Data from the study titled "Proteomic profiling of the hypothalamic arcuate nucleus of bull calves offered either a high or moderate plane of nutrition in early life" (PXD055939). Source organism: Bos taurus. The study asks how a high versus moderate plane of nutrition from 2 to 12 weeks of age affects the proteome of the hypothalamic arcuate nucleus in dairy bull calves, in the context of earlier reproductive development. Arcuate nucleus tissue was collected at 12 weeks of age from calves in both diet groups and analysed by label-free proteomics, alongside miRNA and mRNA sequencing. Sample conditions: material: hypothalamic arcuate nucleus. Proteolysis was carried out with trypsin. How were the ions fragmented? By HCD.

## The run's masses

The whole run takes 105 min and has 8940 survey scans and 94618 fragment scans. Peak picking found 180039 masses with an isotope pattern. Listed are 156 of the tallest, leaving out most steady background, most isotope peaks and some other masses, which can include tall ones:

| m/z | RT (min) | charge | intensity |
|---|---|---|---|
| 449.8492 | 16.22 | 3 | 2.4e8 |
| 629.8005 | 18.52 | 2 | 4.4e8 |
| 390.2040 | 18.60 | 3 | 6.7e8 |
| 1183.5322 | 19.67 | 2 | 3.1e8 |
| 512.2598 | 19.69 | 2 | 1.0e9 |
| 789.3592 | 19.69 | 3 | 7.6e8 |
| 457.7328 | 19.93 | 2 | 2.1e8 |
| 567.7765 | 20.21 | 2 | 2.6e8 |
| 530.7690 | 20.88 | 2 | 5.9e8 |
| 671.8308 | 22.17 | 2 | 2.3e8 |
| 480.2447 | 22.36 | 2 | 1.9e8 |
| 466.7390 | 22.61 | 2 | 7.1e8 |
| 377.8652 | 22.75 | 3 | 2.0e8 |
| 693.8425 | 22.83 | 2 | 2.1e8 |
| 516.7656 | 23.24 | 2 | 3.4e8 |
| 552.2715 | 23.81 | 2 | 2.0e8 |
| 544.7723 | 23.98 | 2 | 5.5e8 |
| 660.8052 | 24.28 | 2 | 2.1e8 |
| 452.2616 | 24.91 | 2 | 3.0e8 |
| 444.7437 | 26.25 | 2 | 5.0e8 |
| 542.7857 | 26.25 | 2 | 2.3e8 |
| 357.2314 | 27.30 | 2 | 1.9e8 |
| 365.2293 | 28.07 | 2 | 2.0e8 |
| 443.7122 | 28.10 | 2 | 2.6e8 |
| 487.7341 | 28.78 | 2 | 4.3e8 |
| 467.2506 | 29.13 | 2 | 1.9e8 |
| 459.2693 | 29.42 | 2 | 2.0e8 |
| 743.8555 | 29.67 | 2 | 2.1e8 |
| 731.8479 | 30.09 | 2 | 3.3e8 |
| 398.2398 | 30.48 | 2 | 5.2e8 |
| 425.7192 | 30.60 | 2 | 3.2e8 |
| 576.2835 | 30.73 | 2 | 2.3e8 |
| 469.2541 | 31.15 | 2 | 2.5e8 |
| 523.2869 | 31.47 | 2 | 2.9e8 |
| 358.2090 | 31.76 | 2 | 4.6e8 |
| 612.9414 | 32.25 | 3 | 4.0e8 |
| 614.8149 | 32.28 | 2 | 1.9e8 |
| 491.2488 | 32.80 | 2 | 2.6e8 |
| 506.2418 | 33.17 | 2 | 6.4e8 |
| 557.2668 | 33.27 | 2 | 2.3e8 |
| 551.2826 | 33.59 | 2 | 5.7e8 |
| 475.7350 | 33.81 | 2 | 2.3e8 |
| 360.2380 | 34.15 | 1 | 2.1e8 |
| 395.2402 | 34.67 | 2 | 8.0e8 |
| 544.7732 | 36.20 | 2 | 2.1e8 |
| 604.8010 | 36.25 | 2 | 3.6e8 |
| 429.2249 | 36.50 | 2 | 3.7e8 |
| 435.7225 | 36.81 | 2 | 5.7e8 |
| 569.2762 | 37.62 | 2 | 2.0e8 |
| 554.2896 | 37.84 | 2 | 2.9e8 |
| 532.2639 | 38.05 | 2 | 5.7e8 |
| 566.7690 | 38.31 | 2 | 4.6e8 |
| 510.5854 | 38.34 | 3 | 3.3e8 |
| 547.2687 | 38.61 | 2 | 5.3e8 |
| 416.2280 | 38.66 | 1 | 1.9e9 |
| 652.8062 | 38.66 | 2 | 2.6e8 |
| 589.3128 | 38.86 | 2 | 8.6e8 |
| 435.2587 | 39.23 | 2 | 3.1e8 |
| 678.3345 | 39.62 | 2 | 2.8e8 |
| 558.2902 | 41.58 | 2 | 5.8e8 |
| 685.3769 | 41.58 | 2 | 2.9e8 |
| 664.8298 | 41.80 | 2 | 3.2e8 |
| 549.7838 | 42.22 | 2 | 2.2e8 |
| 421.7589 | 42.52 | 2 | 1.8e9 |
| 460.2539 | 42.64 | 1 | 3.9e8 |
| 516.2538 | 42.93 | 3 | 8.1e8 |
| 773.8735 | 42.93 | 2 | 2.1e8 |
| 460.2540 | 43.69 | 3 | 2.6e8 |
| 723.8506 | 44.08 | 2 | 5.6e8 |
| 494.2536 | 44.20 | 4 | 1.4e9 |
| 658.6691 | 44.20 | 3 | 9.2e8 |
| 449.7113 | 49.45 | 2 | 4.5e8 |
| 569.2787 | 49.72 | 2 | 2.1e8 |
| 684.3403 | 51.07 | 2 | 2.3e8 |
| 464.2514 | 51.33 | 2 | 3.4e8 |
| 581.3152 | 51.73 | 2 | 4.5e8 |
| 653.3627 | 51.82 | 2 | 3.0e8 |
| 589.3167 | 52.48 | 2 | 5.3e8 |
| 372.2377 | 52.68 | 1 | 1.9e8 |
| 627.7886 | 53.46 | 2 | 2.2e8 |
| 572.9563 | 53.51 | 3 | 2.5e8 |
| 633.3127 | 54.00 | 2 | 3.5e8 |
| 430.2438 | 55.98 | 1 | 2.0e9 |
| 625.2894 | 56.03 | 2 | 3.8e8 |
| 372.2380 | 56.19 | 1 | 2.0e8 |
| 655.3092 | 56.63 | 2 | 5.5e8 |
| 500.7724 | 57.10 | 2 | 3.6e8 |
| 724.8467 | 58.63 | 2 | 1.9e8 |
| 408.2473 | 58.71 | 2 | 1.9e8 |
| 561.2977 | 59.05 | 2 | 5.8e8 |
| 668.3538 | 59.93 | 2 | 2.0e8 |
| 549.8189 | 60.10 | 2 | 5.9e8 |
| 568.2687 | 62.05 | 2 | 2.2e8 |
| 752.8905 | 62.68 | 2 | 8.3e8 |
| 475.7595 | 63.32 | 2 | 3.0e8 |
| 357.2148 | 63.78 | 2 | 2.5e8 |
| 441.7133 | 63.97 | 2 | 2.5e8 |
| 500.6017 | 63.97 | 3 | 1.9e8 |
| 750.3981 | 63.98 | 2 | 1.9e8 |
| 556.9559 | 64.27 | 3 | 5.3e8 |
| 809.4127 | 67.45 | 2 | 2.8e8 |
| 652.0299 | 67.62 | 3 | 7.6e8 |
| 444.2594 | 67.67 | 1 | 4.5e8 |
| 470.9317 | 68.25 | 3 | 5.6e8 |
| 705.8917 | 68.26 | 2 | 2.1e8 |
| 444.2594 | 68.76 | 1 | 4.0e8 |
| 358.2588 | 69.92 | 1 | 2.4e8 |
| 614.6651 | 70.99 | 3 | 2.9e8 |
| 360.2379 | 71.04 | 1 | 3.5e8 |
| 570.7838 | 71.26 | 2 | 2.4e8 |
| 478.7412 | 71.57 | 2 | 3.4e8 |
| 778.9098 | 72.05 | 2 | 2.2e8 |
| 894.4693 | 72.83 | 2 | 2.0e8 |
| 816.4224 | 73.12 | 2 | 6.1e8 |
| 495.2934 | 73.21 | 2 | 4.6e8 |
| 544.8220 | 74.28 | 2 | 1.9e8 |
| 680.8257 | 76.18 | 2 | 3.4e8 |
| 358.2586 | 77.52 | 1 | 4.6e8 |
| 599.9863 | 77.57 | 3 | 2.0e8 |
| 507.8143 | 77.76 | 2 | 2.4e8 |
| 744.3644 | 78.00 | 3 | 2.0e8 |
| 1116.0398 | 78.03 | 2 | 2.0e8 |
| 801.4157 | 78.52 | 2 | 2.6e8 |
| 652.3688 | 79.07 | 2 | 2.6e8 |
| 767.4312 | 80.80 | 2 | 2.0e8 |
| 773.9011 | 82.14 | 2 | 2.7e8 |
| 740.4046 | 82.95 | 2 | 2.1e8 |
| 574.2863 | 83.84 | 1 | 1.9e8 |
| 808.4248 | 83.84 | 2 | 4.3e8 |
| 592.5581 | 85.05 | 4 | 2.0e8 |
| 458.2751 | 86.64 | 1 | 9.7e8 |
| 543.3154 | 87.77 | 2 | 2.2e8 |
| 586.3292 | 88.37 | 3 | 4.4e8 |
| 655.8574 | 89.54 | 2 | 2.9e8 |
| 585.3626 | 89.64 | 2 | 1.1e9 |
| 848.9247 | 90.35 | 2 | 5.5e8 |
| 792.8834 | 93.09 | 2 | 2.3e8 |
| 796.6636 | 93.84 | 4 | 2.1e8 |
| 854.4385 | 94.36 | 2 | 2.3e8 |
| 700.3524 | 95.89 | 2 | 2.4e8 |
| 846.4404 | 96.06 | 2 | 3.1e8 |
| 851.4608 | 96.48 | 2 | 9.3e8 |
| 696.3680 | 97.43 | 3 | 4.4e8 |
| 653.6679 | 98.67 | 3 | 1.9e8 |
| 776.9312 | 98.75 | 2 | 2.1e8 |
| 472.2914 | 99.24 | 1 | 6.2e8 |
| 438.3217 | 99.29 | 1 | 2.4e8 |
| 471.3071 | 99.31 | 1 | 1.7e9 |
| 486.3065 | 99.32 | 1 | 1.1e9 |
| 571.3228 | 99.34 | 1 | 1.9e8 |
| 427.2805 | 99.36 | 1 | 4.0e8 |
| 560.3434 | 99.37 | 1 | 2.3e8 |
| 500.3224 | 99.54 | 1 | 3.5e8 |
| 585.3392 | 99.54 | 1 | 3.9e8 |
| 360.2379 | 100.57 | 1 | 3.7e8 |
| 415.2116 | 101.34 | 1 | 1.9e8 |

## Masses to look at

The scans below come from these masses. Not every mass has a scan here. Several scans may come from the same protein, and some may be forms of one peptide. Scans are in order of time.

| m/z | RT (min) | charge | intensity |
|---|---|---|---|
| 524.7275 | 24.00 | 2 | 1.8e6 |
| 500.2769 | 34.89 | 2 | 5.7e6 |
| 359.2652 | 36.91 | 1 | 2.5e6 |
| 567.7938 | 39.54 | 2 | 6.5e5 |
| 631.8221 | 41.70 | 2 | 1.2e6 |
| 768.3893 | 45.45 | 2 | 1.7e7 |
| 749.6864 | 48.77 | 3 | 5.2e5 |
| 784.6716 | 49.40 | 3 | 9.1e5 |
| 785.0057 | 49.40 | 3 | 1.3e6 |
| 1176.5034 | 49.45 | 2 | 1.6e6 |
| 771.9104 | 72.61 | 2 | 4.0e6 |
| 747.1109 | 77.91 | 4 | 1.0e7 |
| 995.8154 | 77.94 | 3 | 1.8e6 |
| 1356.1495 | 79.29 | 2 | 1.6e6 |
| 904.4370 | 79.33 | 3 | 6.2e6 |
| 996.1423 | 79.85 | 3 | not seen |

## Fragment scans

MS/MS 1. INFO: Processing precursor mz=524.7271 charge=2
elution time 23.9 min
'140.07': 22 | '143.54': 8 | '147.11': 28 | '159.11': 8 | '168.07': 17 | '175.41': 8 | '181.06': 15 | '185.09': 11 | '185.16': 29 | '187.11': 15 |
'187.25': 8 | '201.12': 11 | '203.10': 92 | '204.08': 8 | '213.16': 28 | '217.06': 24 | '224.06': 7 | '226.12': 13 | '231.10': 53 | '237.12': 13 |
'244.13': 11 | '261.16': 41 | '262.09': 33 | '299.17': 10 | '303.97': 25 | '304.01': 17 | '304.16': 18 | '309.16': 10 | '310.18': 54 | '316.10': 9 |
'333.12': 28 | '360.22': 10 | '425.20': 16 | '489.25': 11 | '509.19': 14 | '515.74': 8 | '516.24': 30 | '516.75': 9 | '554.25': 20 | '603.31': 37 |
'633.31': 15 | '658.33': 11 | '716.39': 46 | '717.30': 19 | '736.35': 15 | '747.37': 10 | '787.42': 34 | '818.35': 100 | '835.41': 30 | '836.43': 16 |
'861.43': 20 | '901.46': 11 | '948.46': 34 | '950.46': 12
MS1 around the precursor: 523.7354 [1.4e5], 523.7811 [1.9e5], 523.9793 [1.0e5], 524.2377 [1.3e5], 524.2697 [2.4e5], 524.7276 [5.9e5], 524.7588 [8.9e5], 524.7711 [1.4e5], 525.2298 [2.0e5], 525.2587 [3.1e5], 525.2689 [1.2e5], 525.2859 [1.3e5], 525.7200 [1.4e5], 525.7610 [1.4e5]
Call: TETYEDYK
Assignment confidence: firm
Runners-up: none close
Protein: Microtubule-associated protein (MAP2, F1MEW3)
Matched peaks: 147.11 -> y1, 203.10 -> a2, 231.10 -> b2, 310.18 -> y2, 425.20 -> y3, 509.19 -> internal TYED, 554.25 -> y4, 717.30 -> y5, 818.35 -> y6
Likely also present: M[+15.9949]NALNEVNK (2+), giving 261.16 -> y2, 262.09 -> b2, 333.12 -> b3, 360.22 -> y3, 603.31 -> y5, 716.39 -> y6, 787.42 -> y7

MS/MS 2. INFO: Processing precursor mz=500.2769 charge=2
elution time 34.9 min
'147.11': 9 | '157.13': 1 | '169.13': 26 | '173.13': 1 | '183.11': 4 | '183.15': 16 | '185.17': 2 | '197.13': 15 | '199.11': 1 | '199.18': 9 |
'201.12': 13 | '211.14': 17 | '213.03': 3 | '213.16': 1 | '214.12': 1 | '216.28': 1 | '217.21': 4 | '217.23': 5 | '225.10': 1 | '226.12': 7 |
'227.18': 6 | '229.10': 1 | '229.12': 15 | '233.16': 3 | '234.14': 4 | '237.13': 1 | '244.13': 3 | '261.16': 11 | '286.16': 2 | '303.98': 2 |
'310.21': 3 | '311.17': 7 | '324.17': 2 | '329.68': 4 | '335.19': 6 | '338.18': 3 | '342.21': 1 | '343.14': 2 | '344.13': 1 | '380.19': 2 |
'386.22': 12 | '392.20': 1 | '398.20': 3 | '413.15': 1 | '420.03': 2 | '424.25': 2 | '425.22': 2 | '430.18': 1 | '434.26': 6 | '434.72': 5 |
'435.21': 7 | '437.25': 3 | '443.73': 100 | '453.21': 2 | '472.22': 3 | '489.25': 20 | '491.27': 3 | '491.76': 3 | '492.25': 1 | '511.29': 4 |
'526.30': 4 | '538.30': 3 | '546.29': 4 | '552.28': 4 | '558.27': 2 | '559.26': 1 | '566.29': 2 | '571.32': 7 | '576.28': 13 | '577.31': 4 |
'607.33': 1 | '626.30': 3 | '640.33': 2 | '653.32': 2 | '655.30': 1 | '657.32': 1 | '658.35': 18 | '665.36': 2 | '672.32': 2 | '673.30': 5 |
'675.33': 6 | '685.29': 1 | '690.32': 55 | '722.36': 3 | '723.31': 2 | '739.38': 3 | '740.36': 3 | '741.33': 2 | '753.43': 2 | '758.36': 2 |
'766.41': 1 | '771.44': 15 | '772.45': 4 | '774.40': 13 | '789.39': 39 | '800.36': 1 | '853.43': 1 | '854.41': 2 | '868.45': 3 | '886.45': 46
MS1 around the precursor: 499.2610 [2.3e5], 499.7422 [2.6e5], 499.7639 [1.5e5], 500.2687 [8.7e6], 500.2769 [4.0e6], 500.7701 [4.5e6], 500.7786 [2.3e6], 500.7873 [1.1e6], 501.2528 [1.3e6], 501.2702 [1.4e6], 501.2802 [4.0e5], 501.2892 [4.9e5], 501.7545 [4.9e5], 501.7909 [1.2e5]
Call: IDLSHVTSK
Assignment confidence: firm
Runners-up: none close
Protein: Microtubule-associated protein (MAP2, F1MEW3)
Matched peaks: 147.11 -> y1, 201.12 -> a2, 225.10 -> internal SH, 229.12 -> b2, 234.14 -> y2, 237.13 -> internal HV, 286.16 -> y5 2+, 324.17 -> internal SHV, 329.68 -> y6 2+, 335.19 -> y3, 338.18 -> internal LSH, 342.21 -> b3, 386.22 -> y7 2+, 425.22 -> internal SHVT, 434.26 -> y4, 434.72 -> y8-H2O 2+, 437.25 -> internal LSHV, 453.21 -> internal DLSH, 491.27 -> prec-H2O 2+, 491.76 -> prec-NH3 2+, 538.30 -> a5, 566.29 -> b5, 571.32 -> y5, 640.33 -> y6-H2O, 658.35 -> y6, 665.36 -> b6, 753.43 -> y7-H2O, 766.41 -> b7, 771.44 -> y7, 868.45 -> y8-H2O, 886.45 -> y8

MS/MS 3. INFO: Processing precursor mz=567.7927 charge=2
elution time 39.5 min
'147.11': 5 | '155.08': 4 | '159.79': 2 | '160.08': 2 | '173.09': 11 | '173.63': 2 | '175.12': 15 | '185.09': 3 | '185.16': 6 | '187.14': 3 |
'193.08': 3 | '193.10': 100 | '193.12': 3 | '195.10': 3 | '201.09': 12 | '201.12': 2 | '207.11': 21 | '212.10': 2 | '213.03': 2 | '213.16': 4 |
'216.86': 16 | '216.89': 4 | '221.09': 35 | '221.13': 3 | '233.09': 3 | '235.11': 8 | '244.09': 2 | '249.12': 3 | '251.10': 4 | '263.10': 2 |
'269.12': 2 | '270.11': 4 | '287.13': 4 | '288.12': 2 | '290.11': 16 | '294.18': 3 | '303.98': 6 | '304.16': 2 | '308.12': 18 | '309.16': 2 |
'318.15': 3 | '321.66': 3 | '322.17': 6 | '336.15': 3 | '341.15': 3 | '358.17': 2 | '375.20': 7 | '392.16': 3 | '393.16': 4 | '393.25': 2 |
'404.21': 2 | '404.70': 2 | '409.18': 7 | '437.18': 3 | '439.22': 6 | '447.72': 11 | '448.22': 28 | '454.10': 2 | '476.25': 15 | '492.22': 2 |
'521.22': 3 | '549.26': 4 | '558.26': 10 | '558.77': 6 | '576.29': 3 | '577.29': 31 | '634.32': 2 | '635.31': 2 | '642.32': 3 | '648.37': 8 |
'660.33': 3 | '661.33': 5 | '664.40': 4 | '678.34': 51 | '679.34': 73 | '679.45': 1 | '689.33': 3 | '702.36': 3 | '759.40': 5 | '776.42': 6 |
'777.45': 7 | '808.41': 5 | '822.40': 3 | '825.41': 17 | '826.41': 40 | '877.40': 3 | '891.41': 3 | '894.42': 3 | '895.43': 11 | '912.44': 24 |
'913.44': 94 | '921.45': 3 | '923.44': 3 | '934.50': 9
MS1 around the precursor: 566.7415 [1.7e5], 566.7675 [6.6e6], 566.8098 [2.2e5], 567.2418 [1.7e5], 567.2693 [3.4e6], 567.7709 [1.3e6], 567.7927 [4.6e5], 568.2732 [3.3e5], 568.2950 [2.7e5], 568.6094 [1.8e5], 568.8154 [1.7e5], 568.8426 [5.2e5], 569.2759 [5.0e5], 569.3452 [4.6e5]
Call: AESAQAPSVFK
Assignment confidence: good
Runners-up: none close
Protein: Microtubule-associated protein (MAP2, F1MEW3)
Matched peaks: 147.11 -> y1, 173.09 -> a2, 201.09 -> b2, 270.11 -> b3-H2O, 288.12 -> b3, 294.18 -> y2, 341.15 -> b4-H2O, 393.25 -> y3, 558.26 -> b6, 648.37 -> y6, 759.40 -> y7-NH3, 776.42 -> y7, 934.50 -> y9

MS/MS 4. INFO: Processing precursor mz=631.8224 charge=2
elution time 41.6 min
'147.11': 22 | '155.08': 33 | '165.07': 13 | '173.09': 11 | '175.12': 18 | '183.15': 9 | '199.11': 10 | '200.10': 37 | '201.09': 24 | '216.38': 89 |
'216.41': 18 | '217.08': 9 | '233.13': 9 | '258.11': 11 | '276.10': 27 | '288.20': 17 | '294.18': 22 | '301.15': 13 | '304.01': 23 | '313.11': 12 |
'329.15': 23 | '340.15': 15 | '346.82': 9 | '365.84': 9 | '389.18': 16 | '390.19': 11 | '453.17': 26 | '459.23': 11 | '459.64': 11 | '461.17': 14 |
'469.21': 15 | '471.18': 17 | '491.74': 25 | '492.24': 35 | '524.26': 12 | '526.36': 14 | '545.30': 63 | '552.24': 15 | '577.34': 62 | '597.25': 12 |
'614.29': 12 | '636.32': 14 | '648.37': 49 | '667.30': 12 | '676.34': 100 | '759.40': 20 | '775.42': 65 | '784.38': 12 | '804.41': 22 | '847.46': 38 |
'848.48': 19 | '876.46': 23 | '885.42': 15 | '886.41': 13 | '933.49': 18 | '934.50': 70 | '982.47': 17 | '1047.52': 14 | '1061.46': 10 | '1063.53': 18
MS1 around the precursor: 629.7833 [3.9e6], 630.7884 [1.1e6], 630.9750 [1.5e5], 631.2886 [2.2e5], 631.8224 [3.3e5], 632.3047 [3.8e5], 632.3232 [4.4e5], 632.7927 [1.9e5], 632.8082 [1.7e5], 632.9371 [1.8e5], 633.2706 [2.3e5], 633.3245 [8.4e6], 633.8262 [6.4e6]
Compared with scan 3, this peptide measures about 128.06 Da heavier. Recurring here: that scan's y1, y2, y6 and y9. Moved by the same mass: that scan's b2 to 329.15 (b4 here).
Call: AGAESAQAPSVFK
Assignment confidence: firm
Runners-up: none close
Protein: Microtubule-associated protein (MAP2, F1MEW3)
Matched peaks: 147.11 -> y1, 200.10 -> b3, 258.11 -> internal GAE, 294.18 -> y2, 329.15 -> b4, 469.21 -> b6-H2O, 577.34 -> y5, 648.37 -> y6, 759.40 -> y7-NH3, 847.46 -> y8, 934.50 -> y9

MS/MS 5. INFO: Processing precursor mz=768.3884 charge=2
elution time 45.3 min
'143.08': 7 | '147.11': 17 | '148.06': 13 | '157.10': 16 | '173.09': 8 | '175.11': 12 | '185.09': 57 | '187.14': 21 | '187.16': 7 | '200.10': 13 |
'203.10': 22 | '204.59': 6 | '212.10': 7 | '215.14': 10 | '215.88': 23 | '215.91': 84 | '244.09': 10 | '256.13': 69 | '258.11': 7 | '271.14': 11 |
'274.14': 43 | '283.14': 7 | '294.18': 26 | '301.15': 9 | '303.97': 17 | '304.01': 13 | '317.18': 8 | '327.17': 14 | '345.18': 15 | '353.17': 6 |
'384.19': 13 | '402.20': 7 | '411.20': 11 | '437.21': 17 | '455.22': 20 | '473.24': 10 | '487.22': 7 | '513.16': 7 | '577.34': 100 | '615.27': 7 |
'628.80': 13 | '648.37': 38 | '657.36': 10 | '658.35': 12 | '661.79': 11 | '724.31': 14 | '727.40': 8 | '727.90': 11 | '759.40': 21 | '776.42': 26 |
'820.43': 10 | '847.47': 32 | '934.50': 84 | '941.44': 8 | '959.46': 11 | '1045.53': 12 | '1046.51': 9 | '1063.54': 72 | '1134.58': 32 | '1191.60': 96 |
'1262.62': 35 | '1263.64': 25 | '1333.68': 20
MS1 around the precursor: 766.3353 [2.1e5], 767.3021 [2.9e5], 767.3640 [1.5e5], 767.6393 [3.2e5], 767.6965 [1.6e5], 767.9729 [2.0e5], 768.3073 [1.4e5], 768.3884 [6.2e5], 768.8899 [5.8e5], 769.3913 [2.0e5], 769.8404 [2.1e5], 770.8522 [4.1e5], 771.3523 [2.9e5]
Against scan 4, this peptide measures about 273.13 Da heavier. The peaks in common include that scan's y1, y2, y5, y6, y8 and y9. Moved by the same mass: scan 4's b3 to 473.24 (b6 here).
Call: TTAAGAESAQAPSVFK
Assignment confidence: firm
Runners-up: none close
Protein: Microtubule-associated protein (MAP2, F1MEW3)
Matched peaks: 143.08 -> internal AA, 147.11 -> y1, 173.09 -> internal TA, 175.11 -> a2, 185.09 -> b2-H2O, 200.10 -> internal AQ, 203.10 -> b2, 256.13 -> b3-H2O, 258.11 -> internal GAE, 271.14 -> internal AQA, 274.14 -> b3, 294.18 -> y2, 301.15 -> internal TAAG, 317.18 -> a4, 327.17 -> b4-H2O, 345.18 -> b4, 384.19 -> b5-H2O, 402.20 -> b5, 455.22 -> b6-H2O, 473.24 -> b6, 577.34 -> y5, 648.37 -> y6, 759.40 -> y7-NH3, 776.42 -> y7, 847.47 -> y8, 934.50 -> y9, 941.44 -> b11-H2O, 1045.53 -> y10-H2O, 1046.51 -> y10-NH3, 1063.54 -> y10, 1134.58 -> y11, 1191.60 -> y12, 1333.68 -> y14

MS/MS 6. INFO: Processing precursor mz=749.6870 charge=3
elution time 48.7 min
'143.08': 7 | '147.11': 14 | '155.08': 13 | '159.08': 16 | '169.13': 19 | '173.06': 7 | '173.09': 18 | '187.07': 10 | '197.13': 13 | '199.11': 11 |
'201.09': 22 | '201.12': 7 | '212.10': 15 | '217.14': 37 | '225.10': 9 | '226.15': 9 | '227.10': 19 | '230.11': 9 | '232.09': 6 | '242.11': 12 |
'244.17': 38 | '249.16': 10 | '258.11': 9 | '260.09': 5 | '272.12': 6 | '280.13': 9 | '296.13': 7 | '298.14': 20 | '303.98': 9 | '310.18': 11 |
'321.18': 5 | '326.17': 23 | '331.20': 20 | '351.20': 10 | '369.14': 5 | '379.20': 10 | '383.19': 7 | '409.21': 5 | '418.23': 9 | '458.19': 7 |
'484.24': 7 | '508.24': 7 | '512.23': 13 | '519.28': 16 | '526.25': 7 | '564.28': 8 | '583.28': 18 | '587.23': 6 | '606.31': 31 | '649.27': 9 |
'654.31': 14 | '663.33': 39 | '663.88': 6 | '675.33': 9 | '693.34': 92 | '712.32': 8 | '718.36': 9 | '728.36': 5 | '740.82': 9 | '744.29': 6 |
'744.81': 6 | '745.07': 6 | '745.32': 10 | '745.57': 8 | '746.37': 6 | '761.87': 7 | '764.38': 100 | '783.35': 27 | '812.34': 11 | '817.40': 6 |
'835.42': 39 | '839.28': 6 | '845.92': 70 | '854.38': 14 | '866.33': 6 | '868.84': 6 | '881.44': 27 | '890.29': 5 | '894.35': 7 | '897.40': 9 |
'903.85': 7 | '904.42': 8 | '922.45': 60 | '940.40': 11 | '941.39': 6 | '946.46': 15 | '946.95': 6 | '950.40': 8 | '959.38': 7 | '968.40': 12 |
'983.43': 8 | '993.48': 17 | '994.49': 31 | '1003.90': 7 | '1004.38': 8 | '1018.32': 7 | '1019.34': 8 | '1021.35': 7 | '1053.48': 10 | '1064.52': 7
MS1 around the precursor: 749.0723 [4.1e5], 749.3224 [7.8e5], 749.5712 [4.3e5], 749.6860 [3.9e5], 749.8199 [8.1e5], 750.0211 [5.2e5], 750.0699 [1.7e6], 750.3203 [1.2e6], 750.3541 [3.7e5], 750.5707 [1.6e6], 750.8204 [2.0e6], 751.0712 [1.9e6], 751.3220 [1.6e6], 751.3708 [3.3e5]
Call: DGSPEAPASPEREEVGLSEYK
Assignment confidence: good
Runners-up: none close
Protein: Microtubule-associated protein (MAP2, F1MEW3)
Matched peaks: 147.11 -> y1, 173.06 -> b2, 232.09 -> a3, 260.09 -> b3, 310.18 -> y2, 508.24 -> y4-H2O, 526.25 -> y4, 663.33 -> y18 3+, 718.36 -> y12 2+, 761.87 -> y13 2+, 812.34 -> b9, 845.92 -> y15 2+, 881.44 -> y16 2+, 994.49 -> y18 2+

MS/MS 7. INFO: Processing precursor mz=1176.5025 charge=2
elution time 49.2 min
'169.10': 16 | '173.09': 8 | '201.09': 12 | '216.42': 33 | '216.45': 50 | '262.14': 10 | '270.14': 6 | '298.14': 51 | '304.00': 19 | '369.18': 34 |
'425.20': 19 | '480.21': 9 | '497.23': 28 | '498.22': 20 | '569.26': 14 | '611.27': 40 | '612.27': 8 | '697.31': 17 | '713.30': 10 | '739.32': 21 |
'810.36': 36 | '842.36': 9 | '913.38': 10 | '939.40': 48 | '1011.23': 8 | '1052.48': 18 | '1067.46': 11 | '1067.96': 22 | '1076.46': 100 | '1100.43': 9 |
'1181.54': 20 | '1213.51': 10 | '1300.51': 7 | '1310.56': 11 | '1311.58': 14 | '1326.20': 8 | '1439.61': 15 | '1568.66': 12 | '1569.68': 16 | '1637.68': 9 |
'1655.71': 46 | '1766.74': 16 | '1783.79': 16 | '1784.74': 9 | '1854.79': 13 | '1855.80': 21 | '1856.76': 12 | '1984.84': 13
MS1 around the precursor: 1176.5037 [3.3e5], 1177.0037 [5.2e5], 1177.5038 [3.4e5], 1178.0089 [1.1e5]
Call: AEPAEAQSEEEEIEAQGEYDK
Assignment confidence: firm
Runners-up: none close
Protein: Microtubule-associated protein (MAP2, F1MEW3)
Matched peaks: 169.10 -> internal PA, 173.09 -> a2, 201.09 -> b2, 262.14 -> y2, 270.14 -> a3, 298.14 -> b3, 369.18 -> b4, 425.20 -> y3, 480.21 -> b5-H2O, 497.23 -> internal PAEAQ, 498.22 -> b5, 569.26 -> b6, 611.27 -> y5, 697.31 -> b7, 739.32 -> y6, 810.36 -> y7, 913.38 -> b9, 939.40 -> y8, 1052.48 -> y9, 1067.46 -> y19-H2O 2+, 1067.96 -> y19-NH3 2+, 1076.46 -> y19 2+, 1181.54 -> y10, 1300.51 -> b12, 1310.56 -> y11, 1439.61 -> y12, 1568.66 -> y13, 1637.68 -> y14-H2O, 1655.71 -> y14, 1766.74 -> y15-NH3, 1854.79 -> y16, 1855.80 -> y16 13C

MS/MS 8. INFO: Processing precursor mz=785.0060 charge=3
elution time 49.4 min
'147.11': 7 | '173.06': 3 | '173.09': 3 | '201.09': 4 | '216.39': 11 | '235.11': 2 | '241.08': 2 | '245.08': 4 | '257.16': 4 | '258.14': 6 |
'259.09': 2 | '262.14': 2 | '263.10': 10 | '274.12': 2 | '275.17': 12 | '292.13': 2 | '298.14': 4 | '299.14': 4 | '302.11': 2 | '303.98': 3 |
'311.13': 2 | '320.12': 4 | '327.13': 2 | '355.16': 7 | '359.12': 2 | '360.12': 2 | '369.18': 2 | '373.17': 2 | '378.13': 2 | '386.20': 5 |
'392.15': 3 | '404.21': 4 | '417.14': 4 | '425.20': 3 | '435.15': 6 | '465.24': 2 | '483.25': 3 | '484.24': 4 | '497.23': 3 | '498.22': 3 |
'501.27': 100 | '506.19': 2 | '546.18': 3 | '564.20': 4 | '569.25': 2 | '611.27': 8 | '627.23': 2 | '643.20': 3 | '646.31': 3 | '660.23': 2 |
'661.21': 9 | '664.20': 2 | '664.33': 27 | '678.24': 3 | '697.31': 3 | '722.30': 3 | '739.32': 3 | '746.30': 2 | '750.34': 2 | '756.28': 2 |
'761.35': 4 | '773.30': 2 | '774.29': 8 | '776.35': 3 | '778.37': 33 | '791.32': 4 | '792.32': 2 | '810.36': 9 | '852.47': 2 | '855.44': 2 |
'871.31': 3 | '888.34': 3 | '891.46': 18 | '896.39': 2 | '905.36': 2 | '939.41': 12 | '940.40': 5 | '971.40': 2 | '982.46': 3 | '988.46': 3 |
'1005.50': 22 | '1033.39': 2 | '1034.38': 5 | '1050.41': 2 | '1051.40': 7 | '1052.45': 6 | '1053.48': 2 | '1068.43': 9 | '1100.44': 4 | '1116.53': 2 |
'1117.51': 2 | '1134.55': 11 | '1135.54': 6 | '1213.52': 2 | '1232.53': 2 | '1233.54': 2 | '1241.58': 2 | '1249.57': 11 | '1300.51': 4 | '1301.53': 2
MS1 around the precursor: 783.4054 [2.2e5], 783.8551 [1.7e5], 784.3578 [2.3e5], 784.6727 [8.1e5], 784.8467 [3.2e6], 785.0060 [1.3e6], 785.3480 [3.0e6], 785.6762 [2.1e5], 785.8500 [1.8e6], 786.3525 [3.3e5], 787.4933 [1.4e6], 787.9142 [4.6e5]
Call: AEPAEAQSEEEEIEAQGEYDK as its M+1 isotope
Assignment confidence: good
Runners-up: none close
Protein: Microtubule-associated protein (MAP2, F1MEW3)
Matched peaks: 147.11 -> y1, 173.09 -> a2, 201.09 -> b2, 262.14 -> y2, 298.14 -> b3, 369.18 -> b4, 425.20 -> y3, 498.22 -> b5, 611.27 -> y5, 697.31 -> b7, 722.30 -> y6-NH3, 739.32 -> y6, 810.36 -> y7, 939.41 -> y8, 1300.51 -> b12

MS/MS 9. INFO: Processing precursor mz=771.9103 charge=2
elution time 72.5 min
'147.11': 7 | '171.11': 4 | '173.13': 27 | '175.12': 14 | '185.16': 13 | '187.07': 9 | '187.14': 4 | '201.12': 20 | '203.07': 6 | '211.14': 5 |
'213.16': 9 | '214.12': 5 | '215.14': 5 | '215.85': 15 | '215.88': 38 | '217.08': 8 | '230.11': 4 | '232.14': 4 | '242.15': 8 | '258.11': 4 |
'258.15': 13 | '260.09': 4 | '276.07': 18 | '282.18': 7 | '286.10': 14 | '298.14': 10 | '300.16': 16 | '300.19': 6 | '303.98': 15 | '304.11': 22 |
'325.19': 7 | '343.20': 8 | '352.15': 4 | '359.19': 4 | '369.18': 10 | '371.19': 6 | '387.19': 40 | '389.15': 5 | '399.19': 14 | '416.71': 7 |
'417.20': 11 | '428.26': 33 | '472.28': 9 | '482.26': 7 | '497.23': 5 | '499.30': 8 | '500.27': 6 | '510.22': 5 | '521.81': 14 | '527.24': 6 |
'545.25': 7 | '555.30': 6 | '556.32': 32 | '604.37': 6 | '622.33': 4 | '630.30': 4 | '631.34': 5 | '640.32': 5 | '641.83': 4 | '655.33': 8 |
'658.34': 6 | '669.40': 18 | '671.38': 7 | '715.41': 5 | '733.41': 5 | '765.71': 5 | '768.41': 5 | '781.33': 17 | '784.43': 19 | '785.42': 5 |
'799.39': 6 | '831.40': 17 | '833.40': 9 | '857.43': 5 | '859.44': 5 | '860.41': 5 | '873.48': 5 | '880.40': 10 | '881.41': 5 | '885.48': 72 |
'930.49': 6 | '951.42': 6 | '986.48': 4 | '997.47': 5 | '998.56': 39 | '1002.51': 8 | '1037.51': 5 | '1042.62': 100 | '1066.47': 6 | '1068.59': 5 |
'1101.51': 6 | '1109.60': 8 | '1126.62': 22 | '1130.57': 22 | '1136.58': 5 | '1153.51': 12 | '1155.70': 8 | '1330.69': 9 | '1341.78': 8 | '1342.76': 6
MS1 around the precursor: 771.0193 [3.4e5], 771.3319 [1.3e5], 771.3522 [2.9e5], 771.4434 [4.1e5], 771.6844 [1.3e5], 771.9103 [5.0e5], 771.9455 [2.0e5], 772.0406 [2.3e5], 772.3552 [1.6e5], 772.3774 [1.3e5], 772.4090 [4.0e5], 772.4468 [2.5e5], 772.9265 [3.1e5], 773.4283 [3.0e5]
Call: SDTLQITDLGAPGVR
Assignment confidence: firm
Runners-up: none close
Protein: Microtubule-associated protein (MAP2, F1MEW3)
Matched peaks: 175.12 -> y1, 203.07 -> b2, 242.15 -> internal LGA, 286.10 -> b3-H2O, 304.11 -> b3, 325.19 -> internal APGV, 343.20 -> internal TLQ, 387.19 -> internal TDLG, 399.19 -> b4-H2O, 417.20 -> b4, 428.26 -> y4, 499.30 -> y5, 527.24 -> b5-H2O, 545.25 -> b5, 555.30 -> y11-NH3 2+, 556.32 -> y6, 640.32 -> b6-H2O, 658.34 -> b6, 669.40 -> y7, 784.43 -> y8, 885.48 -> y9, 998.56 -> y10, 1109.60 -> y11-NH3, 1126.62 -> y11

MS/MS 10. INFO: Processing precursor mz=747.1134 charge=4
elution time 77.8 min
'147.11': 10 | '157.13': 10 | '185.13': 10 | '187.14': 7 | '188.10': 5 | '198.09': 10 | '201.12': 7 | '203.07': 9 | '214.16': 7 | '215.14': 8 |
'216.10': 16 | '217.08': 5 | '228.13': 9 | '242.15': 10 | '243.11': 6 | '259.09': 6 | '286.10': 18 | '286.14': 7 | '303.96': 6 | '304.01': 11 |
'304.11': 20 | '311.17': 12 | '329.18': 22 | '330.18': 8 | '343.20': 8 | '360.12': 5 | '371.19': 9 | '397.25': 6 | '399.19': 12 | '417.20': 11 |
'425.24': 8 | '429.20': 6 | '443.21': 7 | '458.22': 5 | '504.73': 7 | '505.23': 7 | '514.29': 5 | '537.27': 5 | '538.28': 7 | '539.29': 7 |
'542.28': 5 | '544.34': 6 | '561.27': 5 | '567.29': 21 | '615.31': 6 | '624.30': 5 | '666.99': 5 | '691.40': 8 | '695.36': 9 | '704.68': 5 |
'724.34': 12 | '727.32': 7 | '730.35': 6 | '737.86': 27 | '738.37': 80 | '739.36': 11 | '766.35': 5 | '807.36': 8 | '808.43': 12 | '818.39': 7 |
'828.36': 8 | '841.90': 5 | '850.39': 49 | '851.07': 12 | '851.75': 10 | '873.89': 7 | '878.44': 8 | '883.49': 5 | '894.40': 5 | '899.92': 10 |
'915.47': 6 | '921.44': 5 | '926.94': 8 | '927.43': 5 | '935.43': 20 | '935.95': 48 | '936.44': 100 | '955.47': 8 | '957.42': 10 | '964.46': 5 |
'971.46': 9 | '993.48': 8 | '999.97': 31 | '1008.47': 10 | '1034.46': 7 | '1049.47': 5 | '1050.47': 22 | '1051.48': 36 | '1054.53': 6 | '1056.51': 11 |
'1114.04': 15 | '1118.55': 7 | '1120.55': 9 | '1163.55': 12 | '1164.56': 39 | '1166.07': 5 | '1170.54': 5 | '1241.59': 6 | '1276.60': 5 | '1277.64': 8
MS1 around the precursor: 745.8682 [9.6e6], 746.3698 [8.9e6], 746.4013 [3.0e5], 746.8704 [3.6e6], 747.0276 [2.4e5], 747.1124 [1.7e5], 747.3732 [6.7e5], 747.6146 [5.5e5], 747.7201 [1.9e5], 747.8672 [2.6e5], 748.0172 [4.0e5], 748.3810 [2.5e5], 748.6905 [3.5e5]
Relative to scan 9, this peptide measures about 1442.62 Da heavier. The peaks in common include scan 9's b2, b3 and b4.
Call: SDTLQITDLGAPGVREEFVETC[+57.0215]PGEHK
Assignment confidence: firm
Runners-up: none close
Protein: Microtubule-associated protein (MAP2, F1MEW3)
Matched peaks: 147.11 -> y1, 203.07 -> b2, 242.15 -> internal LGA, 243.11 -> y6 3+, 286.10 -> b3-H2O, 286.14 -> internal DLG, 304.11 -> b3, 343.20 -> internal TLQ, 399.19 -> b4-H2O, 417.20 -> b4, 458.22 -> internal DTLQ, 505.23 -> internal EEFV, 539.29 -> internal PGVRE, 567.29 -> y5, 624.30 -> y16 3+, 666.99 -> y18 3+, 704.68 -> y19 3+, 727.32 -> y6, 828.36 -> y7, 850.39 -> y14-NH3 2+, 926.94 -> y16-H2O 2+, 927.43 -> y16-NH3 2+, 935.95 -> y16 2+, 957.42 -> y8, 971.46 -> y17 2+, 999.97 -> y18 2+, 1056.51 -> y19 2+, 1114.04 -> y20 2+, 1164.56 -> y21 2+, 1276.60 -> y23-NH3 2+
Likely also present: QSIINPDWNFEK (2+), giving 216.10 -> b2, 329.18 -> b3, 537.27 -> y4, 935.43 -> y7, 1049.47 -> y8

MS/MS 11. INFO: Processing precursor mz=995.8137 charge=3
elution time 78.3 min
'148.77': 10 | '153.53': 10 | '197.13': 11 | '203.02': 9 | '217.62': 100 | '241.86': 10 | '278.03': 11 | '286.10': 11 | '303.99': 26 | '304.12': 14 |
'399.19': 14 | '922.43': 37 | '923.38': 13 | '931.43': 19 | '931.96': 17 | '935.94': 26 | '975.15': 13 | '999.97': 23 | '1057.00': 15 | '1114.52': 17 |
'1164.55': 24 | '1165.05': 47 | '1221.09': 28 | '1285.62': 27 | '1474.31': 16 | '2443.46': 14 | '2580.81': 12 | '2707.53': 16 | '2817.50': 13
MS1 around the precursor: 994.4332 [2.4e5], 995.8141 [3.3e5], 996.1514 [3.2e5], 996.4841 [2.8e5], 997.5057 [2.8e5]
Same neutral mass as scan 10, at another charge. Shared peaks include that scan's b3, y16 2+, y18 2+ and y21 2+.
Call: SDTLQITDLGAPGVREEFVETC[+57.0215]PGEHK
Assignment confidence: tentative
Runners-up: none close
Protein: Microtubule-associated protein (MAP2, F1MEW3), if the peptide is right
Matched peaks: 286.10 -> b3-H2O, 304.12 -> b3, 399.19 -> b4-H2O, 935.94 -> y16 2+, 999.97 -> y18 2+, 1164.55 -> y21 2+, 1165.05 -> y21 2+ 13C, 1221.09 -> y22 2+

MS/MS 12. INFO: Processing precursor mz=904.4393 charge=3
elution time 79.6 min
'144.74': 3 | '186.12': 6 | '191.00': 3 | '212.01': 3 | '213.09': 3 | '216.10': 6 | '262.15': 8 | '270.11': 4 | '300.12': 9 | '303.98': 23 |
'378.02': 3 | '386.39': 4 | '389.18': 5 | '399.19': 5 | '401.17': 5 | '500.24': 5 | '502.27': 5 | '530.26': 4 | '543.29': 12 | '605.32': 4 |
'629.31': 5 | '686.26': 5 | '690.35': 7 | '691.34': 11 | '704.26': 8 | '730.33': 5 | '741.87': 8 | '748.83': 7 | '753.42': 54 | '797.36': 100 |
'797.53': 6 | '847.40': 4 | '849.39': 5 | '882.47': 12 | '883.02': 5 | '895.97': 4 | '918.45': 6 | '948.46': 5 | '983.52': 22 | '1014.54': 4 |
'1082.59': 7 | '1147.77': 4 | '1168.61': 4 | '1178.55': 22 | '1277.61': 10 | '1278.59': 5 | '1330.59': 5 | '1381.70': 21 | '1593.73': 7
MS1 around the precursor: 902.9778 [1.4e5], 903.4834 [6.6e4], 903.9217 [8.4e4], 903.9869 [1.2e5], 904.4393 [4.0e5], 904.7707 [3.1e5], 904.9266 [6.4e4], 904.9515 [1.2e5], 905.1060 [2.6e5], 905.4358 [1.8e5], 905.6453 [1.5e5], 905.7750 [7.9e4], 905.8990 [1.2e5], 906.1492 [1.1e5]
Call: EESQETPDISITPSDVTEPLPEAAR
Assignment confidence: good
Runners-up: none close
Protein: Microtubule-associated protein (MAP2, F1MEW3)
Matched peaks: 300.12 -> internal PSD, 399.19 -> internal PSDV, 543.29 -> y5, 686.26 -> b6-H2O, 691.34 -> y13 2+, 704.26 -> b6, 741.87 -> y14 2+, 753.42 -> y7, 882.47 -> y8, 983.52 -> y9, 1082.59 -> y10, 1330.59 -> b12, 1381.70 -> y13

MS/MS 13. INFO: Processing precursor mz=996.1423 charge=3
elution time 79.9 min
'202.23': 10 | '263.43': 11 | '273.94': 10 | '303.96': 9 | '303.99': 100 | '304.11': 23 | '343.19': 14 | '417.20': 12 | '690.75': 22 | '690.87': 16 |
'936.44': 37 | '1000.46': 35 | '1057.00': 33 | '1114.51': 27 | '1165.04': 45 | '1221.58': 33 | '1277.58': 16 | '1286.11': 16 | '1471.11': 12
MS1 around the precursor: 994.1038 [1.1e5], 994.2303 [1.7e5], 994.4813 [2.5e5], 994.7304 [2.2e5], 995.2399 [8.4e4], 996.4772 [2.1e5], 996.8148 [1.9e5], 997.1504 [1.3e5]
Call: unassigned

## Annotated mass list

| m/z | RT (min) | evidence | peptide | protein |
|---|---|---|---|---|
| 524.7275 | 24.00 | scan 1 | TETYEDYK | MAP2 |
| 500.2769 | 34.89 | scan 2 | IDLSHVTSK | MAP2 |
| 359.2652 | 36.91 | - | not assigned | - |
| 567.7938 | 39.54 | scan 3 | AESAQAPSVFK | MAP2 |
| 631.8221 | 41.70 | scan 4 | AGAESAQAPSVFK | MAP2 |
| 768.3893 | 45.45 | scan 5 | TTAAGAESAQAPSVFK | MAP2 |
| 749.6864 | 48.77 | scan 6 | DGSPEAPASPEREEVGLSEYK | MAP2 |
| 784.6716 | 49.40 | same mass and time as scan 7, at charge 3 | AEPAEAQSEEEEIEAQGEYDK | MAP2 |
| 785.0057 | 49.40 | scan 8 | AEPAEAQSEEEEIEAQGEYDK as its M+1 isotope | MAP2 |
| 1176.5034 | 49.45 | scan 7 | AEPAEAQSEEEEIEAQGEYDK | MAP2 |
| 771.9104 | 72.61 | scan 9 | SDTLQITDLGAPGVR | MAP2 |
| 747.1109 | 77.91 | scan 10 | SDTLQITDLGAPGVREEFVETC[+57.0215]PGEHK | MAP2 |
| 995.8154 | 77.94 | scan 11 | SDTLQITDLGAPGVREEFVETC[+57.0215]PGEHK (uncertain) | MAP2, if the peptide is right |
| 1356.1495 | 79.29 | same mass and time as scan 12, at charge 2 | EESQETPDISITPSDVTEPLPEAAR | MAP2 |
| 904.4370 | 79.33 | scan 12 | EESQETPDISITPSDVTEPLPEAAR | MAP2 |
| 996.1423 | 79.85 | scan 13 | not assigned | - |

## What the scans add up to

- Scans 1, 2, 3, 4, 5, 6, 7, 8, 9, 10 and 12: 10 peptides of Microtubule-associated protein (MAP2, F1MEW3). These scans cover residues 1377-1422, 1427-1453, 1520-1548, 1681-1696 and 1873-1881 of its 2001 residues. Scan 11 may belong here too.